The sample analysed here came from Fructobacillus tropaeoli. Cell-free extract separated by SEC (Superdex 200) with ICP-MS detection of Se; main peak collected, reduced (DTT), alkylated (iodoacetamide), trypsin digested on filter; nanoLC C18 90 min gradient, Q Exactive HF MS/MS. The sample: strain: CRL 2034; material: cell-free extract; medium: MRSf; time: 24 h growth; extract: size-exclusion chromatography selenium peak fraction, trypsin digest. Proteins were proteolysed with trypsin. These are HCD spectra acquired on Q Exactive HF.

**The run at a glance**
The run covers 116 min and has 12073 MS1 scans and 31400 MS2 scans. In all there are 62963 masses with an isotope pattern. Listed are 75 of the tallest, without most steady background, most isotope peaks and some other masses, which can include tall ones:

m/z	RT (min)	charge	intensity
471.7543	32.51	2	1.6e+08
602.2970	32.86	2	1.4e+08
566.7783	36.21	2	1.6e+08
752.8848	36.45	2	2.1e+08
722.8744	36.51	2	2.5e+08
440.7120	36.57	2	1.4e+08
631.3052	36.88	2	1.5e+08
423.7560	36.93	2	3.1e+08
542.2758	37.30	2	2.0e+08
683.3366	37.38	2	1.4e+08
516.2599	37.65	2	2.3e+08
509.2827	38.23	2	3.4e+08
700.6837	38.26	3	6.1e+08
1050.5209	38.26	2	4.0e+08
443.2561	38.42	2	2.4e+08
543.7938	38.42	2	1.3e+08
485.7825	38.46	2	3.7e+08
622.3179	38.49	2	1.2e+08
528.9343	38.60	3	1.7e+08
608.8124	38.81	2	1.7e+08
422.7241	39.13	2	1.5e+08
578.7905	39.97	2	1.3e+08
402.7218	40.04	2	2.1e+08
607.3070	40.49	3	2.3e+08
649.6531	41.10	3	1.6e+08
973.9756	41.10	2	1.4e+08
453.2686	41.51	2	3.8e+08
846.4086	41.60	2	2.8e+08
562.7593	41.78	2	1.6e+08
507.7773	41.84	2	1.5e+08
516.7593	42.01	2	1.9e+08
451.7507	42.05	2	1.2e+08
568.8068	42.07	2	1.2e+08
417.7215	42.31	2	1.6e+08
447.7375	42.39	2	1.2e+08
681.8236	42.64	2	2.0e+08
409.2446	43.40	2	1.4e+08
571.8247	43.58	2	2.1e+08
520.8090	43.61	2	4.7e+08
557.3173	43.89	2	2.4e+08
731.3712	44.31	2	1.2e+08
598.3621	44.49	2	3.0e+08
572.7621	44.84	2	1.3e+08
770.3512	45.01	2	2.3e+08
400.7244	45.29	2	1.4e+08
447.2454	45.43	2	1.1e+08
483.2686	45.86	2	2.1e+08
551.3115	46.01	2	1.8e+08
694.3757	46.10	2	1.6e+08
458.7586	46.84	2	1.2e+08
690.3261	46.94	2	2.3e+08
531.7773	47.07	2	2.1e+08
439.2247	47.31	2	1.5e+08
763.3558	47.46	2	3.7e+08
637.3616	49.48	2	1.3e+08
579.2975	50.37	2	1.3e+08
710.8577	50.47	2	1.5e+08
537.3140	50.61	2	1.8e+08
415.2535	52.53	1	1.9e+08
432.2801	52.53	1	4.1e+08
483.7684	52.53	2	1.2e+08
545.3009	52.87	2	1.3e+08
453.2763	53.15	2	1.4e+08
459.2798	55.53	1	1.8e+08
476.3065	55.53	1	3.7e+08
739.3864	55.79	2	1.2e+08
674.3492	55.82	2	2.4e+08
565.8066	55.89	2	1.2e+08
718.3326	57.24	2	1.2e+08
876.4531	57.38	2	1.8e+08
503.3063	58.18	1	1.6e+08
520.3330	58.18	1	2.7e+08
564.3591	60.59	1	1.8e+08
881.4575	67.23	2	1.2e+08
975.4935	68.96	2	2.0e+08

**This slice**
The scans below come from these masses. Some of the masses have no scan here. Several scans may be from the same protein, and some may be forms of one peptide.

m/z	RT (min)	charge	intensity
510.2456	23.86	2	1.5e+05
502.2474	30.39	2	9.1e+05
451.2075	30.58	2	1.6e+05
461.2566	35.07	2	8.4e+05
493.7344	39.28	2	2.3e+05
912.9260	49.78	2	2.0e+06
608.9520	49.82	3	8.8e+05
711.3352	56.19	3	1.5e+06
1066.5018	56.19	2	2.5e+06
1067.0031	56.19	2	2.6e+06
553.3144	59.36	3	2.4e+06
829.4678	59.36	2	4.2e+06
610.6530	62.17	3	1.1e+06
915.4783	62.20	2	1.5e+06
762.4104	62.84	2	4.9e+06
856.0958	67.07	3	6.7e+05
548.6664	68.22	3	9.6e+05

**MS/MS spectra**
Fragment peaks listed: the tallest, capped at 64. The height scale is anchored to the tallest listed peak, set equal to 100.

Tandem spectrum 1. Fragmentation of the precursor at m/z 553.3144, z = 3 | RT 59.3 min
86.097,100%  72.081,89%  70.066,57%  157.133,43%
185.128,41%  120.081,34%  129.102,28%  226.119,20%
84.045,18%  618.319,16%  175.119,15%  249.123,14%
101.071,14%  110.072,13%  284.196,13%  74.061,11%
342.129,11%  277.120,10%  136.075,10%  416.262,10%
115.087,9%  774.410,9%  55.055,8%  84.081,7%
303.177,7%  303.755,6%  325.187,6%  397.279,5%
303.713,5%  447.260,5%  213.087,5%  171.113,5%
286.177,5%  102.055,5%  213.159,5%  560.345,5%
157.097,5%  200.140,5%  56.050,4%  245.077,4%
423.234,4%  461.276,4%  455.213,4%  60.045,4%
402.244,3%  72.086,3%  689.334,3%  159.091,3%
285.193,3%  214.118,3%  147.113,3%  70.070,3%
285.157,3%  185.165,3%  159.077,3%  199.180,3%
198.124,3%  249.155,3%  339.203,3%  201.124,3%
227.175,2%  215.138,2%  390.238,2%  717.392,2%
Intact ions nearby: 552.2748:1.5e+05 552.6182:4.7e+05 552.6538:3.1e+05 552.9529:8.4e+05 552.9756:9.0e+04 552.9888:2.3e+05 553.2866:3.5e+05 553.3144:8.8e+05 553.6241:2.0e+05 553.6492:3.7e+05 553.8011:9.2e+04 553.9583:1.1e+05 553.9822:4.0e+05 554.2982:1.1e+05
What it could be:
#1 IAVLYPQVGVSDIQR: 99%
Protein: Threonine synthase (R53137_KAKDMLNK_00612, A0ABN9YQH5)
Assignments: y1 = 175.12, y2 = 303.18, y3 = 416.26, y5 = 618.32, y6 = 717.39, y7 = 774.41, b2 = 185.13, b3 = 284.20, b4 = 397.28, b5 = 560.35, a2 = 157.13, VG-CO internal = 129.10, VG internal = 157.10, AV internal = 171.11, VL-CO internal = 185.17, PQ-CO internal = 198.12, VL internal = 213.16, PQ internal = 226.12, QVG internal = 285.16, PQV internal = 325.19, AVLY internal = 447.26, Imm-S = 60.05, Imm-P = 70.07, Imm-V = 72.08, Imm-Q-NH3 = 84.05, Imm-L/I = 86.10, Imm-Q = 101.07, Imm-Y = 136.08

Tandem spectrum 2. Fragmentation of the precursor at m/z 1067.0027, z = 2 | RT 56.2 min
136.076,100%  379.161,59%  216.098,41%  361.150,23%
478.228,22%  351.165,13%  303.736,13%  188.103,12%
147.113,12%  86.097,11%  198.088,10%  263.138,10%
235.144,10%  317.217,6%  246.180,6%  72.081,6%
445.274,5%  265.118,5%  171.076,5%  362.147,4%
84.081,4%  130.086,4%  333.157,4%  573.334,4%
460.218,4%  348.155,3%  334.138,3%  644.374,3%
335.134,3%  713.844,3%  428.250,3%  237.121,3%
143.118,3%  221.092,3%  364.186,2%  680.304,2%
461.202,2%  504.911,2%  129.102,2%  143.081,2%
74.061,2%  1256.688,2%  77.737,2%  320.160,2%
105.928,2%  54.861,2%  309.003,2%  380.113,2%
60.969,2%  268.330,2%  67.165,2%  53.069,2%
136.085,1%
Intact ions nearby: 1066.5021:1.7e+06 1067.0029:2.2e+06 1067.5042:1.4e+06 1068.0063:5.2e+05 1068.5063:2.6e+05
What it could be:
#1 NTYVYGIEGNFDDAQQAVK picked at isotope +1: 99%
Protein: Threonine synthase (R53137_KAKDMLNK_00612, A0ABN9YQH5)
Assignments: y1 = 147.11, y2 = 246.18, y3 = 317.22, y4 = 445.27, y5 = 573.33, y6 = 644.37, b2 = 216.10, b3 = 379.16, b4 = 478.23, y1-H2O = 129.10, y1-NH3 = 130.09, y4-NH3 = 428.25, b2-H2O = 198.09, b3-H2O = 361.15, b4-H2O = 460.22, b4-NH3 = 461.20, b6-H2O = 680.30, a2 = 188.10, a3 = 351.17, YG internal = 221.09, YV-CO internal = 235.14, TY-CO internal = 237.12, YV internal = 263.14, TY internal = 265.12, VYG internal = 320.16, TYV internal = 364.19, Imm-V = 72.08, Imm-T = 74.06, Imm-K-NH3 = 84.08, Imm-L/I = 86.10, Imm-Y = 136.08

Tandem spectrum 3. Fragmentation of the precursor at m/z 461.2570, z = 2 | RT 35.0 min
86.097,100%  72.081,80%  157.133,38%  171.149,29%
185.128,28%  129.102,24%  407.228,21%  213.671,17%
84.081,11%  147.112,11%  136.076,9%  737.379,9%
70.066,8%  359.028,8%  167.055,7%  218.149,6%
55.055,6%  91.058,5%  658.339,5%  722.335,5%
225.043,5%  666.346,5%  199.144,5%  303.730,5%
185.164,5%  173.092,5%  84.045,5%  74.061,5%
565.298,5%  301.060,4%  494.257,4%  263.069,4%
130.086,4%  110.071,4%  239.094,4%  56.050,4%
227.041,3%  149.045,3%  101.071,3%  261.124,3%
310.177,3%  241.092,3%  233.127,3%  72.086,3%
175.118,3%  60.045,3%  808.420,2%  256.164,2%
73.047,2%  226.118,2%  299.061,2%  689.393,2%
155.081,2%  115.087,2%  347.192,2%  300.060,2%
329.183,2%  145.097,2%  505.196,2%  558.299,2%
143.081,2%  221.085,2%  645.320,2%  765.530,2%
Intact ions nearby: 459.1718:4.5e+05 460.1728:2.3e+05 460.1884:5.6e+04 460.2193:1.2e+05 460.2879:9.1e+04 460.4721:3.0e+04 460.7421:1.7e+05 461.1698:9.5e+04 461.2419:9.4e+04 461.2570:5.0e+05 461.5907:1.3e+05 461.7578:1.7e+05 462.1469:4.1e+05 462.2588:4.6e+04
What it could be:
#1 LAATASPYK: 99%
Protein: Threonine synthase (R53137_KAKDMLNK_00612, A0ABN9YQH5)
Assignments: y1 = 147.11, y2 = 310.18, y3 = 407.23, y4 = 494.26, y5 = 565.30, y6 = 666.35, y7 = 737.38, y8 = 808.42, b2 = 185.13, b3 = 256.16, y1-H2O = 129.10, y1-NH3 = 130.09, a2 = 157.13, AA-CO internal = 115.09, AA internal = 143.08, AT-CO internal = 145.10, AT-H2O internal = 155.08, AT internal = 173.09, PY-CO internal = 233.13, PY internal = 261.12, Imm-S = 60.05, Imm-P = 70.07, Imm-T = 74.06, Imm-K-NH3 = 84.08, Imm-L/I = 86.10, Imm-Y = 136.08

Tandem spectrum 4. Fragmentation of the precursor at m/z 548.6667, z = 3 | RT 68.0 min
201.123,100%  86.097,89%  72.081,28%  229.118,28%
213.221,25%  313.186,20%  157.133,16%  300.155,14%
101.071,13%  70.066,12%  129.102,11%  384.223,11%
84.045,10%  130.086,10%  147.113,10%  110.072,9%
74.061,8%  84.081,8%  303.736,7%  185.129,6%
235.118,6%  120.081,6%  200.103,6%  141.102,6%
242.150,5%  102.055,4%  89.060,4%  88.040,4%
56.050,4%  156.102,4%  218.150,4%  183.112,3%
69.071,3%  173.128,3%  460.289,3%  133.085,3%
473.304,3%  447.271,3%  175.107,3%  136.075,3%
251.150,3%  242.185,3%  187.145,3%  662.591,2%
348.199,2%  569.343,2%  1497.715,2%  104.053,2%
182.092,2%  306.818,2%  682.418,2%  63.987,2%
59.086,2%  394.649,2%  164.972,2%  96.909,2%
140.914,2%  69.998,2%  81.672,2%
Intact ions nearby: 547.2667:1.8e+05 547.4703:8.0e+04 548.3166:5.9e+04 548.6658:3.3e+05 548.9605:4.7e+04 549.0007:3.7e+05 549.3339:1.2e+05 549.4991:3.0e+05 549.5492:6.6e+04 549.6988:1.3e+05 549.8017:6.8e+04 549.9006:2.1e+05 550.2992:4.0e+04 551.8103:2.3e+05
What it could be:
#1 DIALQALPHLVIAAAK: 90%
Protein: Threonine synthase (R53137_KAKDMLNK_00612, A0ABN9YQH5)
Assignments: y1 = 147.11, y1 2+ = 74.06, y2 = 218.15, y5 = 473.30, y9 2+ = 460.29, b2 = 229.12, b3 = 300.16, y1-H2O = 129.10, y1-NH3 = 130.09, a1 = 88.04, a2 = 201.12, IA-CO internal = 157.13, IA internal = 185.13, QA internal = 200.10, PH internal = 235.12, LQ internal = 242.15, HL internal = 251.15, ALQ internal = 313.19, ALQA internal = 384.22, PHLV internal = 447.27, Imm-P = 70.07, Imm-V = 72.08, Imm-Q-NH3 = 84.05, Imm-K-NH3 = 84.08, Imm-L/I = 86.10, Imm-Q = 101.07, Imm-H = 110.07

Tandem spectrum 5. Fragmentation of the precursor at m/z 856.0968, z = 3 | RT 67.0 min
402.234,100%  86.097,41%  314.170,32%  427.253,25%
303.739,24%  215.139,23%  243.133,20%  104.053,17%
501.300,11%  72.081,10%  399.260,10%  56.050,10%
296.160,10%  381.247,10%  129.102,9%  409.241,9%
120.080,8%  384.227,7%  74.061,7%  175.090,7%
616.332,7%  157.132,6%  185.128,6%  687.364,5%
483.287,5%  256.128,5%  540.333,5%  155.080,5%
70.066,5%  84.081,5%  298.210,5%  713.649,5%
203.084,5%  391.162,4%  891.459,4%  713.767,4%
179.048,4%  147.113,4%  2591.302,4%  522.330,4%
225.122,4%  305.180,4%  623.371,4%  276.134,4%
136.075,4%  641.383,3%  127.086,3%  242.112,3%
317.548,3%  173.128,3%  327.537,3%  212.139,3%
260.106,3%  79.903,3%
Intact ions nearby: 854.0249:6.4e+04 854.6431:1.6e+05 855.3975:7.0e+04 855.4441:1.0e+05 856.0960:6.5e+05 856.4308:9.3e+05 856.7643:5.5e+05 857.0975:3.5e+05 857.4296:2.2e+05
What it could be:
#1 EIAILTATSGDTGTAAMAGFADVPGTK: 90%
Protein: Threonine synthase (R53137_KAKDMLNK_00612, A0ABN9YQH5)
Assignments: y1 = 147.11, y1 2+ = 74.06, y3 = 305.18, y4 = 402.23, y5 = 501.30, y6 = 616.33, y7 = 687.36, y9 = 891.46, b2 = 243.13, b3 = 314.17, b4 = 427.25, b5 = 540.33, b6 = 641.38, y1-H2O = 129.10, y4-H2O = 384.23, y5-H2O = 483.29, b2-H2O = 225.12, b3-H2O = 296.16, b4-H2O = 409.24, b5-H2O = 522.33, b6-H2O = 623.37, a2 = 215.14, a4 = 399.26, PG-CO internal = 127.09, PG internal = 155.08, IA-CO internal = 157.13, AM-CO internal = 175.09, IA internal = 185.13, AM internal = 203.08, PGT internal = 256.13, MAG internal = 260.11, AGF internal = 276.13, IAI internal = 298.21, GFAD internal = 391.16, Imm-P = 70.07, Imm-V = 72.08, Imm-K-NH3 = 84.08, Imm-L/I = 86.10, Imm-M = 104.05, Imm-F = 120.08

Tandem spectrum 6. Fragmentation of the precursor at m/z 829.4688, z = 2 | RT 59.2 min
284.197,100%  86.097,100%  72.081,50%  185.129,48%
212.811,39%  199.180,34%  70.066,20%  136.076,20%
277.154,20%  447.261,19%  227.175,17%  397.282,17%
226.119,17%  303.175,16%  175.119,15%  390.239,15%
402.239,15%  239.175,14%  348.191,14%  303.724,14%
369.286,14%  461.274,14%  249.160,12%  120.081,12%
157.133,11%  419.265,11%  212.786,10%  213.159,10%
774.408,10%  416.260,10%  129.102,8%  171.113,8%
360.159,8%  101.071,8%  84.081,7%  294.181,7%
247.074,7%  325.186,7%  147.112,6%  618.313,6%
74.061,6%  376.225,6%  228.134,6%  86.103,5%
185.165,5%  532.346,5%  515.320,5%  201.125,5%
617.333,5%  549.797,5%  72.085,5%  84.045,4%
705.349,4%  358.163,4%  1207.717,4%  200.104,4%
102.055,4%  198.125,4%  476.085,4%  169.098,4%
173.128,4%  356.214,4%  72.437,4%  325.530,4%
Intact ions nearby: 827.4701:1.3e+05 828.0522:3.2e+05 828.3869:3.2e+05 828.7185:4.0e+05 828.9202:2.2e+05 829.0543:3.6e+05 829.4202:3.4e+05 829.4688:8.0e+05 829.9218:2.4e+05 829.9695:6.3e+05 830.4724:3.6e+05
Same neutral mass as scan 1, at another charge and at about the same time. Recurring here: that scan's b2, b3, b4, y1, y2, y3, y5 and y7.
What it could be:
#1 IAVLYPQVGVSDIQR: 99%
Protein: Threonine synthase (R53137_KAKDMLNK_00612, A0ABN9YQH5)
Assignments: y1 = 175.12, y2 = 303.18, y3 = 416.26, y5 = 618.31, y7 = 774.41, y10 2+ = 549.80, b2 = 185.13, b3 = 284.20, b4 = 397.28, a2 = 157.13, a4 = 369.29, AV internal = 171.11, VL-CO internal = 185.17, PQ-CO internal = 198.13, VL internal = 213.16, PQ internal = 226.12, QV internal = 228.13, LY-CO internal = 249.16, LY internal = 277.15, PQV internal = 325.19, AVLY internal = 447.26, Imm-P = 70.07, Imm-V = 72.08, Imm-Q-NH3 = 84.05, Imm-L/I = 86.10, Imm-Q = 101.07, Imm-Y = 136.08

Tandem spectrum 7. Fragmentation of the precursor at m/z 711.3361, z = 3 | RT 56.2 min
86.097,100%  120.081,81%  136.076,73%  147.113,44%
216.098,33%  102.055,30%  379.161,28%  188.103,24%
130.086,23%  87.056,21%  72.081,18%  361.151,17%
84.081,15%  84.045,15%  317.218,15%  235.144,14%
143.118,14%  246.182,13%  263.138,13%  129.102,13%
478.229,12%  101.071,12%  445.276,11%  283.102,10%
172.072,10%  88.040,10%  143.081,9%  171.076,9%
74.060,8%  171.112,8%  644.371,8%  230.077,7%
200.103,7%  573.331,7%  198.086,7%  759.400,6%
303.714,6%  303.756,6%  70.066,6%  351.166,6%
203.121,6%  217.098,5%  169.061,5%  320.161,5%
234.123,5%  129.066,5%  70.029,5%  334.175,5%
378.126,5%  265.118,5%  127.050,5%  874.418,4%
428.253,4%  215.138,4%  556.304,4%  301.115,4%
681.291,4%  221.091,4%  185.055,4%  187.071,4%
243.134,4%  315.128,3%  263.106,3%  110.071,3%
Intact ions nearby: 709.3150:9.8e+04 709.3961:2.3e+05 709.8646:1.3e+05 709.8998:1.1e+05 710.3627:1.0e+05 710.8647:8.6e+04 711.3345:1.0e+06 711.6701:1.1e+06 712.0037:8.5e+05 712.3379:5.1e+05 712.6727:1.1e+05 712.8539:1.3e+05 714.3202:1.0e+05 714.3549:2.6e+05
What it could be:
#1 NTYVYGIEGNFDDAQQAVK: 99%
Protein: Threonine synthase (R53137_KAKDMLNK_00612, A0ABN9YQH5)
Assignments: y1 = 147.11, y1 2+ = 74.06, y2 = 246.18, y3 = 317.22, y4 = 445.28, y5 = 573.33, y6 = 644.37, y7 = 759.40, y8 = 874.42, b2 = 216.10, b3 = 379.16, b4 = 478.23, y1-H2O = 129.10, y1-NH3 = 130.09, y4-NH3 = 428.25, y5-NH3 = 556.30, b2-H2O = 198.09, b3-H2O = 361.15, b6-NH3 = 681.29, a1 = 87.06, a2 = 188.10, a3 = 351.17, GI-CO internal = 143.12, EG-H2O internal = 169.06, GI internal = 171.11, GN internal = 172.07, EG internal = 187.07, AQ internal = 200.10, IE-CO internal = 215.14, YG internal = 221.09, YV-CO internal = 235.14, IE internal = 243.13, YV internal = 263.14, TY internal = 265.12, EGN-H2O internal = 283.10, EGN internal = 301.12, DAQ internal = 315.13, VYG internal = 320.16, YGI internal = 334.18, FDD internal = 378.13, Imm-V = 72.08, Imm-E-H2O = 84.05, Imm-K-NH3 = 84.08, Imm-L/I = 86.10, Imm-D = 88.04, Imm-Q = 101.07, Imm-E = 102.06, Imm-F = 120.08, Imm-Y = 136.08

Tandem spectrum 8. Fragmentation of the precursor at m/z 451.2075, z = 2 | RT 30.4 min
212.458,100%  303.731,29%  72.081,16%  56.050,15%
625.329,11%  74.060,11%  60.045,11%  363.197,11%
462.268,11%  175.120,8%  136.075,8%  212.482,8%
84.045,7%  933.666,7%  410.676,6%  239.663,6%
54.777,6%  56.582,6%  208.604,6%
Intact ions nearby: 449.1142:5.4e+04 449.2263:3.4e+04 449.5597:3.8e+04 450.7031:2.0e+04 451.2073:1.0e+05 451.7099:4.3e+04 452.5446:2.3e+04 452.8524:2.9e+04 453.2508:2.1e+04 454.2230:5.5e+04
What it could be:
#1 M[Oxidation]EYVSTR: 90%
Protein: Threonine synthase (R53137_KAKDMLNK_00612, A0ABN9YQH5)
Assignments: y1 = 175.12, y3 = 363.20, y4 = 462.27, y5 = 625.33, Imm-S = 60.05, Imm-V = 72.08, Imm-T = 74.06, Imm-E-H2O = 84.05, Imm-Y = 136.08

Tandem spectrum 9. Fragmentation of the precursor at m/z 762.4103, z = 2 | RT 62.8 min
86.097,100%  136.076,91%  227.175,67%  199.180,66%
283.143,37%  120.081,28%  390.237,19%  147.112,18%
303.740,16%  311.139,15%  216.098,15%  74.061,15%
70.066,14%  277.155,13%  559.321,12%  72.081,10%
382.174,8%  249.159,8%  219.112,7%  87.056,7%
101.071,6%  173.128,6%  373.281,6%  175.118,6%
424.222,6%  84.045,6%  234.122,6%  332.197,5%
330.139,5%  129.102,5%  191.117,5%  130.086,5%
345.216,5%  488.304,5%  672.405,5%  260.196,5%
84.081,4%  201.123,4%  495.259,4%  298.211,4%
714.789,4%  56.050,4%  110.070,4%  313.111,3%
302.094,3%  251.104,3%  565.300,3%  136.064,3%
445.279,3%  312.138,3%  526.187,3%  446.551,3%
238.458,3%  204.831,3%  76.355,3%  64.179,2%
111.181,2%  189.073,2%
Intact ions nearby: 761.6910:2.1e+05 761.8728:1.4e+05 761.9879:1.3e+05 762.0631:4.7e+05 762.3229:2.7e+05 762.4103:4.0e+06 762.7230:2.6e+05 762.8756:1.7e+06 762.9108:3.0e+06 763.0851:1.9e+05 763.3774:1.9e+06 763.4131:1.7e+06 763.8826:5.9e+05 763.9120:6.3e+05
What it could be:
#1 LLYFAGGQDADLIK: 55%
Protein: Threonine synthase (R53137_KAKDMLNK_00612, A0ABN9YQH5), if the peptide is right
Assignments: y1 = 147.11, y2 = 260.20, y3 = 373.28, y4 = 488.30, b2 = 227.18, b3 = 390.24, y1-H2O = 129.10, y1-NH3 = 130.09, a2 = 199.18, FA-CO internal = 191.12, FA internal = 219.11, LY-CO internal = 249.16, LY internal = 277.16, YF-CO internal = 283.14, YF internal = 311.14, YFA internal = 382.17, LYF internal = 424.22, LYFA internal = 495.26, Imm-Q-NH3 = 84.05, Imm-K-NH3 = 84.08, Imm-L/I = 86.10, Imm-Q = 101.07, Imm-F = 120.08, Imm-Y = 136.08

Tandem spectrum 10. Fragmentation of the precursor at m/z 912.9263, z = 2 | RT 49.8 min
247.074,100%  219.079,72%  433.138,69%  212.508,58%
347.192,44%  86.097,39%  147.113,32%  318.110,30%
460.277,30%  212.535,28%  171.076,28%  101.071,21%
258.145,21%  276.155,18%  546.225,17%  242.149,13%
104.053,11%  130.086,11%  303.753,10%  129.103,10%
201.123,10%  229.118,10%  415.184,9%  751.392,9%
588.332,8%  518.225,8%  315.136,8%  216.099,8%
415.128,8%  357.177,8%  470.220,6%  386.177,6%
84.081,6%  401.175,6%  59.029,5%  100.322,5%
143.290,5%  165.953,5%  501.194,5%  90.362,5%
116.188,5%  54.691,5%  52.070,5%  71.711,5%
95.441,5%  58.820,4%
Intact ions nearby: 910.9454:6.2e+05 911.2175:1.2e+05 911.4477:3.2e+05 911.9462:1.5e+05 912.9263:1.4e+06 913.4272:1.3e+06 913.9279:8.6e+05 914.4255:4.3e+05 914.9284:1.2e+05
What it could be:
#1 DMADLQSQGQYQLAEK: 99%
Protein: Threonine synthase (R53137_KAKDMLNK_00612, A0ABN9YQH5)
Assignments: y1 = 147.11, y2 = 276.16, y3 = 347.19, y4 = 460.28, y5 = 588.33, y6 = 751.39, b2 = 247.07, b3 = 318.11, b4 = 433.14, b5 = 546.23, y1-H2O = 129.10, y1-NH3 = 130.09, y2-H2O = 258.15, b4-H2O = 415.13, a2 = 219.08, a5 = 518.23, DL-CO internal = 201.12, QS internal = 216.10, DL internal = 229.12, LQ internal = 242.15, DLQ internal = 357.18, QSQG internal = 401.18, Imm-K-NH3 = 84.08, Imm-L/I = 86.10, Imm-Q = 101.07, Imm-M = 104.05

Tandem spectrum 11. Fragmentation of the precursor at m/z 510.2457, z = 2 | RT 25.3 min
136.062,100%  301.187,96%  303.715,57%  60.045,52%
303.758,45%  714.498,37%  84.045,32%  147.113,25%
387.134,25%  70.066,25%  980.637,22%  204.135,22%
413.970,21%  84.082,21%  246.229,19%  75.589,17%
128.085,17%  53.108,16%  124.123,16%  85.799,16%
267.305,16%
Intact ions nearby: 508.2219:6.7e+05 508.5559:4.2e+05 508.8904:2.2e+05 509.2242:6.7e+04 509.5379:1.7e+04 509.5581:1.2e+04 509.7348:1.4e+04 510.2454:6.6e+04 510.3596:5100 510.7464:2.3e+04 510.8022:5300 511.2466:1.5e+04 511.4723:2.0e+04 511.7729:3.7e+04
What it could be:
#1 QQM[Oxidation]VSEPGK: 90%
Protein: Threonine synthase (R53137_KAKDMLNK_00612, A0ABN9YQH5)
Assignments: y1 = 147.11, y2 = 204.14, y3 = 301.19, b3-NH3 = 387.13, Imm-S = 60.05, Imm-P = 70.07, Imm-E-H2O = 84.05, Imm-K-NH3 = 84.08

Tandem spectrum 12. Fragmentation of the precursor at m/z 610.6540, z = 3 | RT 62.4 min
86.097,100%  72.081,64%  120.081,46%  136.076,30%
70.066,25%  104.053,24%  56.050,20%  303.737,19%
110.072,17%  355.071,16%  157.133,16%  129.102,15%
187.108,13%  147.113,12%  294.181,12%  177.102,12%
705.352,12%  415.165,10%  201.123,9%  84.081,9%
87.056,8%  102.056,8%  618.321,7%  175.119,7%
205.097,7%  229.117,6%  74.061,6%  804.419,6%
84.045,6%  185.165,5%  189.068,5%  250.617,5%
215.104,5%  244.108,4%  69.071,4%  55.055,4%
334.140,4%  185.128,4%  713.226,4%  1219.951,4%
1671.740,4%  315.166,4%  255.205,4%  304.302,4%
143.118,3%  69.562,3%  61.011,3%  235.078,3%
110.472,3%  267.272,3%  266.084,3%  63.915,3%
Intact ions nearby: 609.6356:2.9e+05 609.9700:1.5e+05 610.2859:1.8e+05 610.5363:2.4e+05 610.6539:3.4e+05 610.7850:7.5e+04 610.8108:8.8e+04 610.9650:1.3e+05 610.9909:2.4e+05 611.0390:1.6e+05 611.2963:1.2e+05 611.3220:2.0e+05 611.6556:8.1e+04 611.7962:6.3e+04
What it could be:
#1 VTNAPAMDILVSSNLER: 90%
Protein: Threonine synthase (R53137_KAKDMLNK_00612, A0ABN9YQH5)
Assignments: y1 = 175.12, y5 = 618.32, y6 = 705.35, y7 = 804.42, b2 = 201.12, b3 = 315.17, VS internal = 187.11, DI internal = 229.12, PAMD internal = 415.17, Imm-P = 70.07, Imm-V = 72.08, Imm-T = 74.06, Imm-E-H2O = 84.05, Imm-L/I = 86.10, Imm-N = 87.06, Imm-E = 102.06, Imm-M = 104.05

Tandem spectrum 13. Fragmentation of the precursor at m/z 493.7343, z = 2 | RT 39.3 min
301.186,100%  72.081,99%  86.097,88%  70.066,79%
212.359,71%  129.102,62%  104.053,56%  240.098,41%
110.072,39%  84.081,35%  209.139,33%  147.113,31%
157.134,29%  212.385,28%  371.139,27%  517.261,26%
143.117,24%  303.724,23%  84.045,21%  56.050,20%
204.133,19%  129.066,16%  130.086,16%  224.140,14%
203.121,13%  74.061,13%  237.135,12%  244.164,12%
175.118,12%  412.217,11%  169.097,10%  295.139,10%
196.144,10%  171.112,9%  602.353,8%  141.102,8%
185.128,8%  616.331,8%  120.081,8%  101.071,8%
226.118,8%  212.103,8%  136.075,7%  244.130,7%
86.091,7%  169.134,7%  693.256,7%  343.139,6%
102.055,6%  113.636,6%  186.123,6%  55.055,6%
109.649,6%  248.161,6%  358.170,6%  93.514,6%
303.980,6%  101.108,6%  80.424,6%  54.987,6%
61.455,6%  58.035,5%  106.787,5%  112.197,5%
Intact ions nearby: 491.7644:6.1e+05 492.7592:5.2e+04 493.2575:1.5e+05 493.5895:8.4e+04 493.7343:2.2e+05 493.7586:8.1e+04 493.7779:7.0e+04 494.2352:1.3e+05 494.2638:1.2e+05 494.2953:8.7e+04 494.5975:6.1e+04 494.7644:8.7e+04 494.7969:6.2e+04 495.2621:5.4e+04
Against scan 11, the neutral mass is about 33.02 Da lighter. The peaks in common include scan 11's y1, y2 and y3.
What it could be:
#1 [Gln->pyro-Glu]-QQMVSEPGK: 99%
Protein: Threonine synthase (R53137_KAKDMLNK_00612, A0ABN9YQH5)
Assignments: y1 = 147.11, y2 = 204.13, y3 = 301.19, y5 = 517.26, y6 = 616.33, b2 = 240.10, b3 = 371.14, y1-H2O = 129.10, y1-NH3 = 130.09, y2-H2O = 186.12, y4-H2O = 412.22, a1 = 84.05, a2 = 212.10, a3 = 343.14, Imm-P = 70.07, Imm-V = 72.08, Imm-K-NH3 = 84.08, Imm-Q = 101.07, Imm-K = 101.11, Imm-E = 102.06, Imm-M = 104.05

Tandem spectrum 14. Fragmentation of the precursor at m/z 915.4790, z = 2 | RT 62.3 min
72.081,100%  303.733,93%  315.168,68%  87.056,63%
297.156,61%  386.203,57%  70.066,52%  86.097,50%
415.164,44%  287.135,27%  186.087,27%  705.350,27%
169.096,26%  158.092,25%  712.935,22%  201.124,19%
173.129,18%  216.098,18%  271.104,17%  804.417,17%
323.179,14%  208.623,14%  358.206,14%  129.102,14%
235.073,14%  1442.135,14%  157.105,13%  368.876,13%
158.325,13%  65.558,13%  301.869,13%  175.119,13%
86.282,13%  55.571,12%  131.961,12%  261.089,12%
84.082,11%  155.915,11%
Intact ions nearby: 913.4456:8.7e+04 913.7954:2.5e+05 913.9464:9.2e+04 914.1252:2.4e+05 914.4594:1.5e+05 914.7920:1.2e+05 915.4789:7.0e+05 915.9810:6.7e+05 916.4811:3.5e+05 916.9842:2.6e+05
The same neutral mass as scan 12, at another charge and at about the same time. The peaks in common include that scan's b2, b3, y1, y6 and y7.
What it could be:
#1 VTNAPAMDILVSSNLER: 90%
Protein: Threonine synthase (R53137_KAKDMLNK_00612, A0ABN9YQH5)
Assignments: y1 = 175.12, y6 = 705.35, y7 = 804.42, b2 = 201.12, b3 = 315.17, b4 = 386.20, y1-NH3 = 158.09, y2-NH3 = 287.14, b3-H2O = 297.16, a2 = 173.13, a4 = 358.21, AP internal = 169.10, NA internal = 186.09, TN internal = 216.10, PAMD internal = 415.16, Imm-P = 70.07, Imm-V = 72.08, Imm-L/I = 86.10, Imm-N = 87.06

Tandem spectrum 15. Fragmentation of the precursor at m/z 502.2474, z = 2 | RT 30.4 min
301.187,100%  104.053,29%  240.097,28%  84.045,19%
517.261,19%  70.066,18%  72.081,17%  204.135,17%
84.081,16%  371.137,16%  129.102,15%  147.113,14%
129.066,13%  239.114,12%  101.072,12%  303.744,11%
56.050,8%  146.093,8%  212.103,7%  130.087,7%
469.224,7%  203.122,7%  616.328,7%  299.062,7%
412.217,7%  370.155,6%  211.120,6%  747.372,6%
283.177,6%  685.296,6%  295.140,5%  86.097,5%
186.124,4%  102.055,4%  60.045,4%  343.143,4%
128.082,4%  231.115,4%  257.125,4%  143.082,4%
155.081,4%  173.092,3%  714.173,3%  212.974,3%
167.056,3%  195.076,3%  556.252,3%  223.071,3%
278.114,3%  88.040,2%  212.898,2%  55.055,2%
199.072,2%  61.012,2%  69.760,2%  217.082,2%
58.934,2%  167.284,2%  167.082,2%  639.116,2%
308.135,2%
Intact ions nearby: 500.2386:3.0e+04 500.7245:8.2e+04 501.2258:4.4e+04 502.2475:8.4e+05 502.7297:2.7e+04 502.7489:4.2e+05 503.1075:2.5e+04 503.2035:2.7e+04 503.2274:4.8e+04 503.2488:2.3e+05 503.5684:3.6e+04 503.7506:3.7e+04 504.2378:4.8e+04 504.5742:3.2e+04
Against scan 11, this peptide measures about 16.00 Da lighter. The peaks in common include scan 11's y1, y2 and y3.
What it could be:
#1 QQMVSEPGK: 99%
Protein: Threonine synthase (R53137_KAKDMLNK_00612, A0ABN9YQH5)
Assignments: y1 = 147.11, y2 = 204.14, y3 = 301.19, y5 = 517.26, y6 = 616.33, y7 = 747.37, b2 = 257.13, y1-H2O = 129.10, y1-NH3 = 130.09, y2-H2O = 186.12, y3-H2O = 283.18, y4-H2O = 412.22, b2-H2O = 239.11, b2-NH3 = 240.10, b3-H2O = 370.16, b3-NH3 = 371.14, b4-H2O = 469.22, b5-H2O = 556.25, b6-H2O = 685.30, a1 = 101.07, PG internal = 155.08, SE-H2O internal = 199.07, MV-CO internal = 203.12, SE internal = 217.08, MV internal = 231.12, Imm-S = 60.05, Imm-P = 70.07, Imm-V = 72.08, Imm-E-H2O = 84.05, Imm-K-NH3 = 84.08, Imm-E = 102.06, Imm-M = 104.05

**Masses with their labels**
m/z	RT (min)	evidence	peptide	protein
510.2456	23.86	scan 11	QQM[Oxidation]VSEPGK	Threonine synthase (A0ABN9YQH5)
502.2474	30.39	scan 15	QQMVSEPGK	Threonine synthase (A0ABN9YQH5)
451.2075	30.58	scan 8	M[Oxidation]EYVSTR	Threonine synthase (A0ABN9YQH5)
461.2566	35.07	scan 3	LAATASPYK	Threonine synthase (A0ABN9YQH5)
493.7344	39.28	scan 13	[Gln->pyro-Glu]-QQMVSEPGK	Threonine synthase (A0ABN9YQH5)
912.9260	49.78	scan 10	DMADLQSQGQYQLAEK	Threonine synthase (A0ABN9YQH5)
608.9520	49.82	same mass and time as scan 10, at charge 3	DMADLQSQGQYQLAEK	Threonine synthase (A0ABN9YQH5)
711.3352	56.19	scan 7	NTYVYGIEGNFDDAQQAVK	Threonine synthase (A0ABN9YQH5)
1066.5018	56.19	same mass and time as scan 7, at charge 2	NTYVYGIEGNFDDAQQAVK	Threonine synthase (A0ABN9YQH5)
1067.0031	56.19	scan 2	NTYVYGIEGNFDDAQQAVK picked at isotope +1	Threonine synthase (A0ABN9YQH5)
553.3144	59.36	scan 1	IAVLYPQVGVSDIQR	Threonine synthase (A0ABN9YQH5)
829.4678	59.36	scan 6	IAVLYPQVGVSDIQR	Threonine synthase (A0ABN9YQH5)
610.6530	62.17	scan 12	VTNAPAMDILVSSNLER	Threonine synthase (A0ABN9YQH5)
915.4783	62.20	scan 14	VTNAPAMDILVSSNLER	Threonine synthase (A0ABN9YQH5)
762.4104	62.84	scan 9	LLYFAGGQDADLIK (uncertain)	Threonine synthase (A0ABN9YQH5), if the peptide is right
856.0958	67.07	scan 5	EIAILTATSGDTGTAAMAGFADVPGTK	Threonine synthase (A0ABN9YQH5)
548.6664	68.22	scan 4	DIALQALPHLVIAAAK	Threonine synthase (A0ABN9YQH5)

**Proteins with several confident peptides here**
- Scans 1, 2, 3, 4, 5, 6, 7, 8, 10, 11, 12, 13, 14 and 15: 9 peptides of Threonine synthase (R53137_KAKDMLNK_00612, A0ABN9YQH5). These scans cover residues 1-7, 112-127, 134-203, 314-330, 346-361 and 414-422 of its 487 residues. Scan 9 may belong here too.